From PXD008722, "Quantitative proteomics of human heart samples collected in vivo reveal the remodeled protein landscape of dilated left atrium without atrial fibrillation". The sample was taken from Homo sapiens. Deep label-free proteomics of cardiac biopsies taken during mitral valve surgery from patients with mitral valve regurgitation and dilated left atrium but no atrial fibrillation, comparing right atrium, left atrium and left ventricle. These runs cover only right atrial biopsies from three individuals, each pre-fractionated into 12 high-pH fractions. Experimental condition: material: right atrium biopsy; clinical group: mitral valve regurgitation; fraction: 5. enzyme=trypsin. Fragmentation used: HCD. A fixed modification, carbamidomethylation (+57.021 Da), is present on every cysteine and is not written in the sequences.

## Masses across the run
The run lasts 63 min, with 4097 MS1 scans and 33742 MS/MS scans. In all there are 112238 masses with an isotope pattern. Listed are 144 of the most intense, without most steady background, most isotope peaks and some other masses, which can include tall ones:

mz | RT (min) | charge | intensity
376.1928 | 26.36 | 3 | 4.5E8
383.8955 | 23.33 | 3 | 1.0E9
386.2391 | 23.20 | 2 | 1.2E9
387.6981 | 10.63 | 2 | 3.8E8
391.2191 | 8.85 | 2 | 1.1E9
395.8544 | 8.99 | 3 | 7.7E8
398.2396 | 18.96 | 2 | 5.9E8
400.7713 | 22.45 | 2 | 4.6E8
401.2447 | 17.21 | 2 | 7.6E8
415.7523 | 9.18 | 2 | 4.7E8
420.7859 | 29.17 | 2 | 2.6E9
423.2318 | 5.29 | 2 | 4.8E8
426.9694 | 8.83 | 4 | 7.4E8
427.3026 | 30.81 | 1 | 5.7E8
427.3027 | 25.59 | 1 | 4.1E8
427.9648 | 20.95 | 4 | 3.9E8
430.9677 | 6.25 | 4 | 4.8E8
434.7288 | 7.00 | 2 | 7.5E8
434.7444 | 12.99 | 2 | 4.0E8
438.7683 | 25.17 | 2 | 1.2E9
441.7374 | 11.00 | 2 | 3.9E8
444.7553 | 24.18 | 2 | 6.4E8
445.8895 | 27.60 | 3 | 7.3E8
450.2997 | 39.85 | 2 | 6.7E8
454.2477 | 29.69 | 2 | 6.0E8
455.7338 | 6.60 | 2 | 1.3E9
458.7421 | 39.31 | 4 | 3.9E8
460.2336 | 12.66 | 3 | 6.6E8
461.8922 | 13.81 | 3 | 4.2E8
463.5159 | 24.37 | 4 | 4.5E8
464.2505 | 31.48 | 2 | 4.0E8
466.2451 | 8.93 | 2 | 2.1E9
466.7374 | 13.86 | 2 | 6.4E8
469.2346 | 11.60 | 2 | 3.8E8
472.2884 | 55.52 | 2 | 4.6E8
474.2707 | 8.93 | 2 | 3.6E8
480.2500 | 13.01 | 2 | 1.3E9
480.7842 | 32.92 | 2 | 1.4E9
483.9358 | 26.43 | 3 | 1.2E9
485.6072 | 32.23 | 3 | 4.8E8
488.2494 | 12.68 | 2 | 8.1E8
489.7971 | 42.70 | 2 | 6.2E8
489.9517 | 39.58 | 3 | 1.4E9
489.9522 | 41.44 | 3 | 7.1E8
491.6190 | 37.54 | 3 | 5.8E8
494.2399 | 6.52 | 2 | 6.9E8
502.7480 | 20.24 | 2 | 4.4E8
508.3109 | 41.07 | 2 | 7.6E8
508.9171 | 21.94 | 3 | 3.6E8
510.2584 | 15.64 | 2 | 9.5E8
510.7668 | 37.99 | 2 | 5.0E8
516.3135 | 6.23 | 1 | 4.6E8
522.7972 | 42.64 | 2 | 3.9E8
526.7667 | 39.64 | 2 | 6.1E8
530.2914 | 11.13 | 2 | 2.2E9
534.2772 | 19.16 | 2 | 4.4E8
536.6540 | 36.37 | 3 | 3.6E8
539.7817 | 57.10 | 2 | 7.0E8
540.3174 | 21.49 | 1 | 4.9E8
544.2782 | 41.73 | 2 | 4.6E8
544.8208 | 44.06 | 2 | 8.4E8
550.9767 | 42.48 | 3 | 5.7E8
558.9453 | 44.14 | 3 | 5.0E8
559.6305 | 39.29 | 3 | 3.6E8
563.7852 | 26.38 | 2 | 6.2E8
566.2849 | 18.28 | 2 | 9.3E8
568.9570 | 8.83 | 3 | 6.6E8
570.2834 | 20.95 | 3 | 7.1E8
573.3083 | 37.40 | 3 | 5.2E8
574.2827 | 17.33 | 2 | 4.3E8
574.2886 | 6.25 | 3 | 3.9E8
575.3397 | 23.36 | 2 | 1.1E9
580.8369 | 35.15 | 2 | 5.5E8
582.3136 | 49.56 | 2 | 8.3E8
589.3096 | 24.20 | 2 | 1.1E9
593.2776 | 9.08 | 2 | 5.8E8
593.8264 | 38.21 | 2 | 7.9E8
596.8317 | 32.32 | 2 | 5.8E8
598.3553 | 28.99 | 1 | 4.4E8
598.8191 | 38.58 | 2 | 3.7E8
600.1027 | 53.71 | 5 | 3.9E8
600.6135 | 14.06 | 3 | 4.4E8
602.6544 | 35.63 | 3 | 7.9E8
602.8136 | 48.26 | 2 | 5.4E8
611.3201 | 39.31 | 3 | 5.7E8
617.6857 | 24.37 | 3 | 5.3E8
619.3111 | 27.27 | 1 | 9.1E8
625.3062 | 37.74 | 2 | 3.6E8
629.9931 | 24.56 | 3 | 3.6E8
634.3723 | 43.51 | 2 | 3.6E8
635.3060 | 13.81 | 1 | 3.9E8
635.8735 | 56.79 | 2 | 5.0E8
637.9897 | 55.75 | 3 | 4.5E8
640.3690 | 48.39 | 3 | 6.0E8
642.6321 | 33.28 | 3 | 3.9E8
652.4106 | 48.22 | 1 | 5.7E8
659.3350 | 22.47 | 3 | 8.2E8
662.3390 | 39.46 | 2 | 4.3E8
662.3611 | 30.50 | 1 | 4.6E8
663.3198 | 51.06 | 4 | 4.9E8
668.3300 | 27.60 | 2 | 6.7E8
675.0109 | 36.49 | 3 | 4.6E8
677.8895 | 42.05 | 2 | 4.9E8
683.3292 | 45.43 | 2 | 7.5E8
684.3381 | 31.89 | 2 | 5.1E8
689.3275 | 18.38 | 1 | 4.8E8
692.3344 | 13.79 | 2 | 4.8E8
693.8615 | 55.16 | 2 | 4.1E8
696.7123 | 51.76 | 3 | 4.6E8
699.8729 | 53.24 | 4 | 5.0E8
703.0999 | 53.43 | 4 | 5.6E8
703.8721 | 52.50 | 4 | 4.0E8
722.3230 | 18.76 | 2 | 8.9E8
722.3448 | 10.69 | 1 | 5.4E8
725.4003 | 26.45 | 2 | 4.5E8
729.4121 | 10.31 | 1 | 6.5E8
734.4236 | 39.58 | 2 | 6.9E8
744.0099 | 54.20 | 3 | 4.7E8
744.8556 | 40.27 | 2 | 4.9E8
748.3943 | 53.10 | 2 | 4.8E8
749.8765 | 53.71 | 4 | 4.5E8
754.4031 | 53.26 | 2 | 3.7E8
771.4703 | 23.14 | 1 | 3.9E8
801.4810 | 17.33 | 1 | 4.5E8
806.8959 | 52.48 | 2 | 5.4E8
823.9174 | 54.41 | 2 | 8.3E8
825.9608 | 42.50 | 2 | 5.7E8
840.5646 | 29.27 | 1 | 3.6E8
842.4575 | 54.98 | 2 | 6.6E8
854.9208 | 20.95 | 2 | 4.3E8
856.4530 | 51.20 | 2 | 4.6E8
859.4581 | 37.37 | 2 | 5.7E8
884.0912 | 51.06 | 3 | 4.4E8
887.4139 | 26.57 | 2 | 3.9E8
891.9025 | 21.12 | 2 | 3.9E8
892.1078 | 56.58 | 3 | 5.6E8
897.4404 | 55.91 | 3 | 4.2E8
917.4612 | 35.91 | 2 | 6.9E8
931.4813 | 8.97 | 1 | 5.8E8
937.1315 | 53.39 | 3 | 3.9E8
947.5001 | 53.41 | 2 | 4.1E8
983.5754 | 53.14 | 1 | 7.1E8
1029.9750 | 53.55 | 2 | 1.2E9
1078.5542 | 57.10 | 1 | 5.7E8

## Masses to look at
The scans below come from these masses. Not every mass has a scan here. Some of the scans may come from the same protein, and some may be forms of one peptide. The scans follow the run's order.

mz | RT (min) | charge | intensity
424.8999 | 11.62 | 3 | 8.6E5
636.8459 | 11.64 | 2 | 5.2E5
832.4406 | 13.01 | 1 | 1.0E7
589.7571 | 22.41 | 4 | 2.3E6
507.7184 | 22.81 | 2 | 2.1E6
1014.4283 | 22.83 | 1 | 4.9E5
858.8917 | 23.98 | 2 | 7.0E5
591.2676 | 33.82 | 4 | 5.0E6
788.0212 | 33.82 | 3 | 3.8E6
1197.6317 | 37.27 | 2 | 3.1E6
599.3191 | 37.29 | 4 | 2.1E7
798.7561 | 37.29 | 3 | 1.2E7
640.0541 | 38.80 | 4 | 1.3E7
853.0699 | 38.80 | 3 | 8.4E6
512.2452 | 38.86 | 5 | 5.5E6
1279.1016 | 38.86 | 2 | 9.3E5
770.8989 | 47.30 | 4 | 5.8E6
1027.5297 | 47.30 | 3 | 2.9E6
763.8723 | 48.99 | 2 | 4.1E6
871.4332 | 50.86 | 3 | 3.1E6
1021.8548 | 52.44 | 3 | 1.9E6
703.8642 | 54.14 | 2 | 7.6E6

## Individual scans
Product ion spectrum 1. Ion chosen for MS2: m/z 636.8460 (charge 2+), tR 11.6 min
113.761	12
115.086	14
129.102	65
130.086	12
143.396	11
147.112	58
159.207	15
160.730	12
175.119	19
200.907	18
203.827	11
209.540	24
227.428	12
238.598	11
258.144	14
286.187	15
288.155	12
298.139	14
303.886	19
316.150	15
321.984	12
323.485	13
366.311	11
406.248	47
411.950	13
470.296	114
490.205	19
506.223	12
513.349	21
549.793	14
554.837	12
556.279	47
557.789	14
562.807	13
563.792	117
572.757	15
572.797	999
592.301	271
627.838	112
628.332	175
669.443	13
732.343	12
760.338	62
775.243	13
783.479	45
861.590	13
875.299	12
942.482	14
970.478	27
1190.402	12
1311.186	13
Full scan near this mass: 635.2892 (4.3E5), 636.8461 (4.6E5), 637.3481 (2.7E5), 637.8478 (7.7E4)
Interpreted peaks:
129.102	y1-H2O
130.086	y1-NH3
147.112	y1
286.187	y2-NH3
470.296	y9++
490.205	b4
513.349	y4
562.807	y11-NH3++
563.792	b11++
627.838	p-H2O++
628.332	p-NH3++
669.443	y6
732.343	a8
760.338	b8
783.479	y8
942.482	a10
970.478	b10
Possible identities:
#1 MSDRGGGVPLRK - near certain, 99%
Source protein: [Pyruvate dehydrogenase (acetyl-transferring)] kinase isozyme 1, mitochondrial (PDK1, Q15118) (or a close relative)

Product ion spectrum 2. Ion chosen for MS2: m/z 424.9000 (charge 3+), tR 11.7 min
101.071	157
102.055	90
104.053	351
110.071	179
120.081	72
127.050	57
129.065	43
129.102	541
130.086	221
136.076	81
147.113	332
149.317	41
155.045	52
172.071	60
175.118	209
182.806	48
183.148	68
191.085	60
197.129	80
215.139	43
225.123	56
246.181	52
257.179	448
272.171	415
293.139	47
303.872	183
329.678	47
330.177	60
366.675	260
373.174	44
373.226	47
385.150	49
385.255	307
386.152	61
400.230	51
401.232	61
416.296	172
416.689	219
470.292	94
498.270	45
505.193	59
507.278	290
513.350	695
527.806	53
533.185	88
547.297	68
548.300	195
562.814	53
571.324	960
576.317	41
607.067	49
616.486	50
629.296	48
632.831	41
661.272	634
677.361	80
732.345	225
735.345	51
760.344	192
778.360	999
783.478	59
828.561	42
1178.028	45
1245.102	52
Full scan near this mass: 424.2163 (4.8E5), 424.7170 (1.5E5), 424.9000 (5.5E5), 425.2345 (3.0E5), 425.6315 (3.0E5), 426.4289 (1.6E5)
Same neutral mass as scan 1, in a different charge state and at about the same time. The peaks in common include scan 1's b8, y1, y4, y8 and y9++.
Interpreted peaks:
104.053	Imm-M
129.102	y1-H2O
130.086	y1-NH3
147.113	y1
172.071	int(GGG)
191.085	a2
197.129	int(VP)
257.179	y4++
416.296	y3
470.292	y9++
513.350	y4
527.806	y10++
562.814	y11-NH3++
571.324	y11++
661.272	b7
732.345	a8
760.344	b8
783.478	y8
Possible identities:
#1 MSDRGGGVPLRK - near certain, 99%
Source protein: [Pyruvate dehydrogenase (acetyl-transferring)] kinase isozyme 1, mitochondrial (PDK1, Q15118) (or a close relative)

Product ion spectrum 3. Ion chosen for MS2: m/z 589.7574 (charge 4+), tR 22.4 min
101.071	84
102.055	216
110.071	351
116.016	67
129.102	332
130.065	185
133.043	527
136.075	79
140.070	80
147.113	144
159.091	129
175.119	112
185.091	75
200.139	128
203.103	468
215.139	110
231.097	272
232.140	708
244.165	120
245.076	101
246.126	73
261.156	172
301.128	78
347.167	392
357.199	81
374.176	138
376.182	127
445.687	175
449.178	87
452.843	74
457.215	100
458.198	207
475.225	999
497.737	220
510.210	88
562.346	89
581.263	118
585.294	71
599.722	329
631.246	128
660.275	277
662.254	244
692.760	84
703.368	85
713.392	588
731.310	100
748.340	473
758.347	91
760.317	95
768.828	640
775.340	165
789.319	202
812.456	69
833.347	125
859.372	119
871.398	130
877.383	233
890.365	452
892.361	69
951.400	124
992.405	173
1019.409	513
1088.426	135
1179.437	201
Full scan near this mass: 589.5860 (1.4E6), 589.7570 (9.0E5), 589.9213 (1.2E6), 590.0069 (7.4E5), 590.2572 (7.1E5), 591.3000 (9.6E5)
Interpreted peaks:
102.055	Imm-E
110.071	Imm-H
129.102	y1-H2O
133.043	Imm-C(cam)
136.075	Imm-Y
147.113	y1
159.091	Imm-W
244.165	y2
301.128	b2
357.199	y6++
449.178	b7++
599.722	b10++
631.246	b5
692.760	b11++
713.392	y6
812.456	y7
992.405	b16++
Possible identities:
#1 HYNTN[Deamidated]HEADDWCVPSREPK - toss-up, 60%
#2 HYN[Deamidated]TNHEADDWCVPSREPK - toss-up, 40%
The fragments leave the site open.
Source protein: [Pyruvate dehydrogenase (acetyl-transferring)] kinase isozyme 1, mitochondrial (PDK1, Q15118)

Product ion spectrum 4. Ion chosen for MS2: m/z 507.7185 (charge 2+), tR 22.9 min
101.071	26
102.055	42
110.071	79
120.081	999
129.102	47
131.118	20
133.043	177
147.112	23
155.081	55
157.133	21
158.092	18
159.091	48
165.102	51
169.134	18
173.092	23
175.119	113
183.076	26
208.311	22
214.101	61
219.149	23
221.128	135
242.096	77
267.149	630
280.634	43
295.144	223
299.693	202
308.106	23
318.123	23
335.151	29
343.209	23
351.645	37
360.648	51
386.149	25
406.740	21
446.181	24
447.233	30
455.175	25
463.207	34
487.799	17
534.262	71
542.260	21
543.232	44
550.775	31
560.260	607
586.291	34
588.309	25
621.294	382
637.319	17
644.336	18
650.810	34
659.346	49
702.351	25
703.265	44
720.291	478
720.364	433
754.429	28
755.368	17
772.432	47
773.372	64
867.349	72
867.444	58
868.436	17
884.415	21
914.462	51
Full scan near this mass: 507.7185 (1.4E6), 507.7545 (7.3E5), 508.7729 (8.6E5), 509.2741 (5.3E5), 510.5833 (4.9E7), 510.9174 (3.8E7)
Interpreted peaks:
101.071	Imm-Q
120.081	Imm-F
133.043	Imm-C(cam)
158.092	y1-NH3
175.119	y1
267.149	a2
280.634	y4++
295.144	b2
308.106	int(FC)
318.123	y2-NH3
335.151	y2
360.648	y5++
386.149	int(CPQ)
446.181	y3-NH3
455.175	b3
463.207	y3
543.232	y4-NH3
560.260	y4
703.265	y5-NH3
720.291	y5
Possible identities:
#1 FFCPQCR - near certain, 99%
Source protein: Iron-sulfur cluster co-chaperone protein HscB (HSCB, Q8IWL3)
Probable co-eluting peptide: FFVSSSQGR/2 at m/z 507.75, with y4 447.233, y5 534.262, y6 621.294, y7 720.364

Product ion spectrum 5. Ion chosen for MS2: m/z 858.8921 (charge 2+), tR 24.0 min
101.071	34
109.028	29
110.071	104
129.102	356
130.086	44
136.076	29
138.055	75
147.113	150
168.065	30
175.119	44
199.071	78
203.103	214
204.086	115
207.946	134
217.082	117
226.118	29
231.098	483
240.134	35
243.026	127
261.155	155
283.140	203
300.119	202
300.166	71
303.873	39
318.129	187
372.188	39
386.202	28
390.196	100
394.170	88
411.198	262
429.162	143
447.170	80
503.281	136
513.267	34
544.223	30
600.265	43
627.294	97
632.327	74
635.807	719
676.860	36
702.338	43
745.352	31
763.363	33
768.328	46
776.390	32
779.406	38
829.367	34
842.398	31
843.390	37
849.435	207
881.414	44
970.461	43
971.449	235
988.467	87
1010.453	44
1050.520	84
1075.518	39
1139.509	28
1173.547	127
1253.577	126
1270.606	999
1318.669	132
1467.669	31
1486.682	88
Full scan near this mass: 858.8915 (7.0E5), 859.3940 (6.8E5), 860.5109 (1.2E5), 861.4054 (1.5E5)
Interpreted peaks:
101.071	Imm-Q
129.102	y1-H2O
130.086	y1-NH3
147.113	y1
199.071	int(ES-H2O)
203.103	a2
217.082	int(ES)
226.118	int(QP)
231.098	b2
261.155	y2
283.140	int(PGQ)
300.119	b3-H2O
318.129	b3
372.188	y3-H2O
390.196	y3
411.198	int(PGQQ)
429.162	b4-H2O
447.170	b4
503.281	y4
544.223	b5
600.265	int(PMELE)
627.294	y11-NH3++
632.327	y5
635.807	y11++
745.352	y6-H2O
763.363	y6
842.398	y7-H2O
843.390	y7-NH3
970.461	y8-H2O
971.449	y8-NH3
988.467	y8
1173.547	y10
1253.577	y11-NH3
1270.606	y11
1486.682	y13
Possible identities:
#1 TESEPGQQPMELENK - near certain, 99%
Source protein: FAST kinase domain-containing protein 5, mitochondrial (FASTKD5, Q7L8L6)

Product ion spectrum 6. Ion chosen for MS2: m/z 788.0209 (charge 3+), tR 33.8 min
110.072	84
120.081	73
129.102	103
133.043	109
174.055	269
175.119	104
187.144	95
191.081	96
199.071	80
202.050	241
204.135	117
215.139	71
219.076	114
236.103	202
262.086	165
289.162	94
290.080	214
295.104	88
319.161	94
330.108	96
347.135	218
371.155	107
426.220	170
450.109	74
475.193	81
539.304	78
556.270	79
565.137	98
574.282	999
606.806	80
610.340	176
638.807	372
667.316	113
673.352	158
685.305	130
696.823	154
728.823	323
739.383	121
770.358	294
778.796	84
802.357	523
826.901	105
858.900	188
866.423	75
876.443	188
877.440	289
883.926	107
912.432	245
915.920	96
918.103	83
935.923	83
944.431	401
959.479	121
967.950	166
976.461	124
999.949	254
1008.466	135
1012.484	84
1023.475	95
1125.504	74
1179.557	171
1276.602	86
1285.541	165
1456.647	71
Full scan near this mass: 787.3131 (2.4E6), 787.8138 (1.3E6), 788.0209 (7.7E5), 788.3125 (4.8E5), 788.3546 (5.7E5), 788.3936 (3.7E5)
Interpreted peaks:
110.072	Imm-H
120.081	Imm-F
133.043	Imm-C(cam)
175.119	y1
191.081	a1
289.162	y2
330.108	b2-NH3
347.135	b2
426.220	y3
475.193	b3
539.304	y4
610.340	y5
685.305	y11++
696.823	y12-CH4SO++
728.823	y12++
739.383	y6
770.358	y13-CH4SO++
802.357	y13++
826.901	y14-CH4SO++
858.900	y14++
876.443	y7
883.926	y15-CH4SO++
912.432	y16-CH4SO++
915.920	y15++
935.923	y16-NH3++
944.431	y16++
959.479	y8-CH4SO
976.461	y17-CH4SO++
999.949	y17-NH3++
1008.466	y17++
1023.475	y8
1456.647	y12
Possible identities:
#1 W[Dioxidation]QQGNIFSCSVM[Oxidation]HEALHNR - very likely, 90%
Source protein: Immunoglobulin heavy constant gamma 3 (IGHG3, P01860)

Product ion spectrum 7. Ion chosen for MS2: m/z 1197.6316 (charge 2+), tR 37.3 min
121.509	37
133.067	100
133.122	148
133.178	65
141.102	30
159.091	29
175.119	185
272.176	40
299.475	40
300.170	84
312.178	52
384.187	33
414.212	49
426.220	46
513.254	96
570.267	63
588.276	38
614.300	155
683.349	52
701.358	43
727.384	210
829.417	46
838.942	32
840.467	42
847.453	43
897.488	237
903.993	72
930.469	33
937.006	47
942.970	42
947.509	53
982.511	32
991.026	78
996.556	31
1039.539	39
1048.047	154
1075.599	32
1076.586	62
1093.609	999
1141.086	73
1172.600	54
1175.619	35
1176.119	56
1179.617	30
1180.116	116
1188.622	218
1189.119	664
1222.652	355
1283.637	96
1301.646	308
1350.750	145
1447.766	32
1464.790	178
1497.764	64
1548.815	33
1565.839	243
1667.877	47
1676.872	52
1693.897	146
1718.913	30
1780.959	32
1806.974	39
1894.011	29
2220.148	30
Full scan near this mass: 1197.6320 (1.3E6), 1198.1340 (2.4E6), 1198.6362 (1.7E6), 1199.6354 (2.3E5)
Interpreted peaks:
159.091	Imm-W
175.119	y1
272.176	a2
300.170	b2
312.178	y2
414.212	b3
426.220	y3
513.254	y4
570.267	b5-H2O
588.276	b5
614.300	y5
683.349	b6-H2O
701.358	b6
727.384	y6
829.417	b7
838.942	y15-NH3++
840.467	y7
847.453	y15++
897.488	y8
903.993	y16++
930.469	b8
947.509	y17++
982.511	y18-NH3++
991.026	y18++
996.556	y9
1039.539	y19-NH3++
1048.047	y19++
1075.599	y10-H2O
1076.586	y10-NH3
1093.609	y10
1141.086	y20++
1172.600	b10
1188.622	p-H2O++
1189.119	p-NH3++
1222.652	y11
1283.637	b11-H2O
1301.646	b11
1350.750	y12
1447.766	y13-NH3
1464.790	y13
1497.764	b13
1548.815	y14-NH3
1565.839	y14
1667.877	b15
1676.872	y15-NH3
1693.897	y15
1780.959	b16
1806.974	y16
1894.011	y17
2220.148	b20
Possible identities:
#1 IWNSSLQTNKEPVGILTSNHR - near certain, 99%
Source protein: Carnitine O-acetyltransferase (CRAT, P43155)

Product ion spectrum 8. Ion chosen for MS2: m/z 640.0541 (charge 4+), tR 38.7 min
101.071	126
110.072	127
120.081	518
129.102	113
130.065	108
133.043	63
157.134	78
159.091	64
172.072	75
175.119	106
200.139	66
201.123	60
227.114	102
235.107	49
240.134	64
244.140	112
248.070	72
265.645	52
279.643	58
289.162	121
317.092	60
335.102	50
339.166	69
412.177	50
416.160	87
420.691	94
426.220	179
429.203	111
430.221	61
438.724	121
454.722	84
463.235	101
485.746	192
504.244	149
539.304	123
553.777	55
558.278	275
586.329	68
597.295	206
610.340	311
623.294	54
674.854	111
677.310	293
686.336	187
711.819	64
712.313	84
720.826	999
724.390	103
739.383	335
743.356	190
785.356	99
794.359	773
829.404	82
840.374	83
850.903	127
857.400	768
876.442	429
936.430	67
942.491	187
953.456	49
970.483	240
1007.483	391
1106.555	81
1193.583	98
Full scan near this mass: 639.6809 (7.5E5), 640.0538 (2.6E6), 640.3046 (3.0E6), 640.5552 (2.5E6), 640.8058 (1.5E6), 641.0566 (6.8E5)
Compared with scan 6, this peptide measures about 195.15 Da heavier. Recurring here: scan 6's y1, y2, y3, y4, y5, y6 and y7.
Interpreted peaks:
101.071	Imm-Q
110.072	Imm-H
120.081	Imm-F
133.043	Imm-C(cam)
159.091	Imm-W
172.072	int(GN)
175.119	y1
227.114	b2-NH3
235.107	int(FS)
244.140	b2
248.070	int(SC)
279.643	b4++
289.162	y2
317.092	int(SCS-H2O)
335.102	int(SCS)
420.691	b7-NH3++
426.220	y3
429.203	b7++
430.221	b3
438.724	y7++
485.746	b8++
504.244	y8++
539.304	y4
553.777	y9++
558.278	b4
597.295	y10++
610.340	y5
677.310	y11++
686.336	b5
711.819	y12-H2O++
712.313	y12-NH3++
720.826	y12++
739.383	y6
743.356	b6
785.356	y13-H2O++
794.359	y13++
829.404	a7
840.374	b7-NH3
850.903	y14++
857.400	b7
876.442	y7
936.430	y16++
942.491	a8
953.456	b8-NH3
970.483	b8
1007.483	y8
1106.555	y9
1193.583	y10
Possible identities:
#1 SRWQQGNIFSCSVMHEALHNR - near certain, 99%
Source protein: Immunoglobulin heavy constant gamma 3 (IGHG3, P01860)

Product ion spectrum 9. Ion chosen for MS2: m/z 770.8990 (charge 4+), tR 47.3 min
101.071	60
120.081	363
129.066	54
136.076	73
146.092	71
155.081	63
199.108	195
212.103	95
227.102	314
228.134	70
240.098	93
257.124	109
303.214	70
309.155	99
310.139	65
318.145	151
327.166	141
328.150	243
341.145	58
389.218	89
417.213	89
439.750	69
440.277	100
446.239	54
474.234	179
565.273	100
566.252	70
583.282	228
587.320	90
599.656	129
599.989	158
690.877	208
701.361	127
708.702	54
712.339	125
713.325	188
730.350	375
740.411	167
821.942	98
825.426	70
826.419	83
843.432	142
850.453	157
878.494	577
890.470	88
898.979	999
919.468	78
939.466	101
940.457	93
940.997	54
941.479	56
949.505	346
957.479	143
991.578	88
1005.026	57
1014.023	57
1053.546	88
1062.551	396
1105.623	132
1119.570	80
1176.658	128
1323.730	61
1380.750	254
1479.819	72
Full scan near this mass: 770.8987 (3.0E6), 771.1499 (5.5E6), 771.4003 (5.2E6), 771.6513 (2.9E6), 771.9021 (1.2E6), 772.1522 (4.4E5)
Interpreted peaks:
101.071	a1
120.081	Imm-F
136.076	Imm-Y
155.081	int(PG)
199.108	int(PT)
212.103	int(NP)
227.102	int(PE)
228.134	int(IN)
240.098	b2-NH3
257.124	b2
303.214	y2
309.155	int(QPT-H2O)
310.139	int(PET-H2O)
318.145	int(PGY)
327.166	int(QPT)
328.150	int(PET)
341.145	int(NPE)
389.218	int(QFI)
417.213	int(PGYV)
439.750	y7++
440.277	y3
446.239	int(FANL)
474.234	int(PTQF)
565.273	b5-H2O
566.252	b5-NH3
583.282	b5
587.320	int(PTQFI)
599.656	y16+++
599.989	y16+++ 13C
690.877	y12++
701.361	int(PTQFIN)
708.702	y19+++
712.339	b6-H2O
713.325	b6-NH3
730.350	b6
740.411	y13++
821.942	y14++
825.426	b7-H2O
843.432	b7
850.453	y15++
878.494	y7
890.470	y16-NH3++
898.979	y16++
939.466	b8-H2O
940.457	b8-NH3
940.997	y17-NH3++
949.505	y17++
957.479	b8
991.578	y8
1005.026	y18-H2O++
1014.023	y18++
1053.546	y19-H2O++
1062.551	y19++
1105.623	y9
1119.570	y20++
1176.658	y10
1323.730	y11
1380.750	y12
1479.819	y13
Possible identities:
#1 QQPTQFINPETPGYVGFANLPNQVHRK - near certain, 99%
Source protein: Septin-2 (SEPTIN2, Q15019)

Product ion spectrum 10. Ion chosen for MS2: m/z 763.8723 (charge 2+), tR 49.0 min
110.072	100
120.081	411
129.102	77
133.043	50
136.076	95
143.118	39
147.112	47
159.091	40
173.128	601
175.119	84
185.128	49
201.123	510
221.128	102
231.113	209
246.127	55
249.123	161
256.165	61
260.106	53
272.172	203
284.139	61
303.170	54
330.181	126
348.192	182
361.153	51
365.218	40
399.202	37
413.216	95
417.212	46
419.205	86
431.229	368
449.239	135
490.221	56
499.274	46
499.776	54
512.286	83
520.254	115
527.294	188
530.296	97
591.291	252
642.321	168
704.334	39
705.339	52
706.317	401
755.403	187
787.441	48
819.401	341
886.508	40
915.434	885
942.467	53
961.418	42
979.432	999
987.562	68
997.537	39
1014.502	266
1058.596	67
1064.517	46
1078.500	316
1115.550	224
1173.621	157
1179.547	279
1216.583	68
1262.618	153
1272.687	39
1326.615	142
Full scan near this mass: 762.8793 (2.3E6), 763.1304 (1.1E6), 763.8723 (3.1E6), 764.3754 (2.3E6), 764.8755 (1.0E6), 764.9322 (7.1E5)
Interpreted peaks:
120.081	Imm-F
133.043	Imm-C(cam)
173.128	a2
175.119	y1
201.123	b2
221.128	int(FT-CO)
231.113	int(FT-H2O)
249.123	int(FT)
260.106	int(VC)
272.172	y2
330.181	b3-H2O
348.192	b3
361.153	int(TVC)
419.205	y3
431.229	b4-H2O
449.239	b4
490.221	y8++
520.254	y4
527.294	y5-CH4SO
530.296	b5-H2O
591.291	y5
642.321	y6-CH4SO
706.317	y6
755.403	y7-CH4SO
819.401	y7
915.434	y8-CH4SO
961.418	y8-H2O
979.432	y8
1014.502	y9-CH4SO
1078.500	y9
1115.550	y10-CH4SO
1179.547	y10
1262.618	y11-CH4SO
1326.615	y11
Possible identities:
#1 SIFTVCLDATM[Oxidation]PR - near certain, 99%
Source protein: Carnitine O-acetyltransferase (CRAT, P43155)
Probable co-eluting peptide: LAAVDATVNQVLASR/2 at m/z 764.43, with b2 185.128, b3 256.165, y7 787.441, y8 886.508, y9 987.562, y10 1058.596, y11 1173.621, y12 1272.687

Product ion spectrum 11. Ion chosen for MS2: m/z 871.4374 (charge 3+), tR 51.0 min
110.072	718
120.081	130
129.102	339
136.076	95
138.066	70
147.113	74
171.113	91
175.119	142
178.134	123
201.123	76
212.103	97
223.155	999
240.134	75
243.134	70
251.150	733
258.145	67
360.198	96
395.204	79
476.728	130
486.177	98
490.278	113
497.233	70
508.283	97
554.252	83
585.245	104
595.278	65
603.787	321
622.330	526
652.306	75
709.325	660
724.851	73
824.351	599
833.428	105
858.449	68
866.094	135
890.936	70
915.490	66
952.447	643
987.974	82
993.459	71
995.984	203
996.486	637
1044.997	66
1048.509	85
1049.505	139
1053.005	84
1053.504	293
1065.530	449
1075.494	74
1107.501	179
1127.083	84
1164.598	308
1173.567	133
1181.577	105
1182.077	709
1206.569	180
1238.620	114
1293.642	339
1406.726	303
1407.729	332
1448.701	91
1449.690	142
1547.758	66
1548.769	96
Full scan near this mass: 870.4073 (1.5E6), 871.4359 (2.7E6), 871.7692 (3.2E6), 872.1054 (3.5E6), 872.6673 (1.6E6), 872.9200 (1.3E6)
Interpreted peaks:
110.072	Imm-H
136.076	Imm-Y
171.113	int(IG)
175.119	y1
201.123	int(SI)
212.103	int(NP)
223.155	a2
240.134	int(IGS-H2O)
243.134	int(LE)
251.150	b2
258.145	int(IGS)
360.198	y3
395.204	b4
476.728	y8++
486.177	int(NPNC)
490.278	b5-H2O
497.233	b9++
508.283	b5
554.252	b10++
585.245	int(PNCNV)
595.278	b11-NH3++
603.787	b11++
622.330	b6
652.306	y5
709.325	y6
724.851	b13++
824.351	y7
833.428	b8
952.447	y8
993.459	b9
995.984	y17++
1048.509	y9-NH3
1053.005	y18++
1065.530	y9
1107.501	b10
1164.598	y10
1181.577	y21++
1206.569	b11
1293.642	y11
1406.726	y12
1407.729	y12 13C
1448.701	b13
1547.758	b14
1548.769	b14 13C
Possible identities:
#1 HIGSINPNCNVLEVIKDGYENAR - near certain, 99%
Source protein: [Pyruvate dehydrogenase (acetyl-transferring)] kinase isozyme 1, mitochondrial (PDK1, Q15118)

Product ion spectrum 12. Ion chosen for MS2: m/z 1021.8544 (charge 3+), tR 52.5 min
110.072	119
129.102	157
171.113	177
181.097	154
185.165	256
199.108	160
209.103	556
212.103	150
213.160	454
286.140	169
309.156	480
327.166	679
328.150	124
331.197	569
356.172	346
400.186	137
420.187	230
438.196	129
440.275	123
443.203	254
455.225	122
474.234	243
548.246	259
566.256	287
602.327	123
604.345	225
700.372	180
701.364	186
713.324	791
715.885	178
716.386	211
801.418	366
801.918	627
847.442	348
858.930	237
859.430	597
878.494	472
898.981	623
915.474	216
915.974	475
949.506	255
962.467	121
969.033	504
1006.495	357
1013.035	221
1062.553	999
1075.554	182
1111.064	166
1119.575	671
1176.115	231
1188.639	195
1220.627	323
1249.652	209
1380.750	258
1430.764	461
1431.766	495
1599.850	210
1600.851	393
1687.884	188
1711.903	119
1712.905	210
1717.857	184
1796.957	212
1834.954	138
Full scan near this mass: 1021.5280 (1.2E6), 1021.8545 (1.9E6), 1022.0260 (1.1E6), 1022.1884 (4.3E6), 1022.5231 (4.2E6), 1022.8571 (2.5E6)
Relative to scan 9, this peptide measures about 17.03 Da lighter. The peaks in common include that scan's y3, y7, y12, y16++, y17++, y19++ and y20++. Moved by the same mass: that scan's b5 to 566.256, b6 to 713.324.
Interpreted peaks:
110.072	Imm-H
129.102	y1-H2O
212.103	a2
309.156	a3
327.166	int(QPT)
328.150	int(PET)
420.187	b4-H2O
438.196	b4
440.275	y3
455.225	int(QPTQ)
474.234	int(PTQF)
548.246	b5-H2O
566.256	b5
701.364	int(PTQFIN)
713.324	b6
878.494	y7
898.981	y16++
949.506	y17++
1062.553	y19++
1111.064	y20-NH3++
1119.575	y20++
1176.115	y21++
1249.652	y22++
1380.750	y12
1796.957	y16
Possible identities:
#1 [Gln->pyro-Glu]-QQPTQFINPETPGYVGFANLPNQVHRK - very likely, 90%
Source protein: Septin-2 (SEPTIN2, Q15019)

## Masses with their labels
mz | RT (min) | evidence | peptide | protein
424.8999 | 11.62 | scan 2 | MSDRGGGVPLRK | PDK1 (or a close relative)
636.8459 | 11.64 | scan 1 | MSDRGGGVPLRK | PDK1 (or a close relative)
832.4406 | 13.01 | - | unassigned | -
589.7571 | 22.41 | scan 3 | HYNTN[Deamidated]HEADDWCVPSREPK (site uncertain) | PDK1
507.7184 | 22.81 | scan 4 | FFCPQCR | HSCB
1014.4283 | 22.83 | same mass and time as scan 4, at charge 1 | FFCPQCR | HSCB
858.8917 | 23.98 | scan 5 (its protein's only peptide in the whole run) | TESEPGQQPMELENK | FASTKD5 (rests on one peptide)
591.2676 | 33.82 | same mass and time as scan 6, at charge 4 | W[Dioxidation]QQGNIFSCSVM[Oxidation]HEALHNR | IGHG3
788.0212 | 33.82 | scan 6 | W[Dioxidation]QQGNIFSCSVM[Oxidation]HEALHNR | IGHG3
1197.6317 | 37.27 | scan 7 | IWNSSLQTNKEPVGILTSNHR | CRAT
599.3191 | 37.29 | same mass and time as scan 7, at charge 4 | IWNSSLQTNKEPVGILTSNHR | CRAT
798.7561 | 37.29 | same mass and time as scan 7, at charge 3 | IWNSSLQTNKEPVGILTSNHR | CRAT
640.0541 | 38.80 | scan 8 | SRWQQGNIFSCSVMHEALHNR | IGHG3
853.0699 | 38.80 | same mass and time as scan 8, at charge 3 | SRWQQGNIFSCSVMHEALHNR | IGHG3
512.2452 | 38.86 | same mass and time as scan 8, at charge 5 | SRWQQGNIFSCSVMHEALHNR | IGHG3
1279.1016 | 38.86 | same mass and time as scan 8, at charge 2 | SRWQQGNIFSCSVMHEALHNR | IGHG3
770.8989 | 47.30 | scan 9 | QQPTQFINPETPGYVGFANLPNQVHRK | SEPTIN2
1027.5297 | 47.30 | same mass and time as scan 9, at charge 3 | QQPTQFINPETPGYVGFANLPNQVHRK | SEPTIN2
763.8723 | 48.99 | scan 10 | SIFTVCLDATM[Oxidation]PR | CRAT
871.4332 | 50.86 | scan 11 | HIGSINPNCNVLEVIKDGYENAR | PDK1
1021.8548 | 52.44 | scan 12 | [Gln->pyro-Glu]-QQPTQFINPETPGYVGFANLPNQVHRK | SEPTIN2
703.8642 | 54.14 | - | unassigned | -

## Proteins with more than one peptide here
- Scans 1, 2, 3 and 11: 3 peptides of [Pyruvate dehydrogenase (acetyl-transferring)] kinase isozyme 1, mitochondrial (PDK1, Q15118). These scans cover residues 215-237, 316-327 and 410-428 of its 436 residues. 1 of the peptides could also come from a close relative.
- Scans 6 and 8: 2 peptides of Immunoglobulin heavy constant gamma 3 (IGHG3, P01860). These scans cover residues 345-365 of its 446 residues.
- Scans 7 and 10: 2 peptides of Carnitine O-acetyltransferase (CRAT, P43155). These scans cover residues 236-256 and 282-294 of its 626 residues.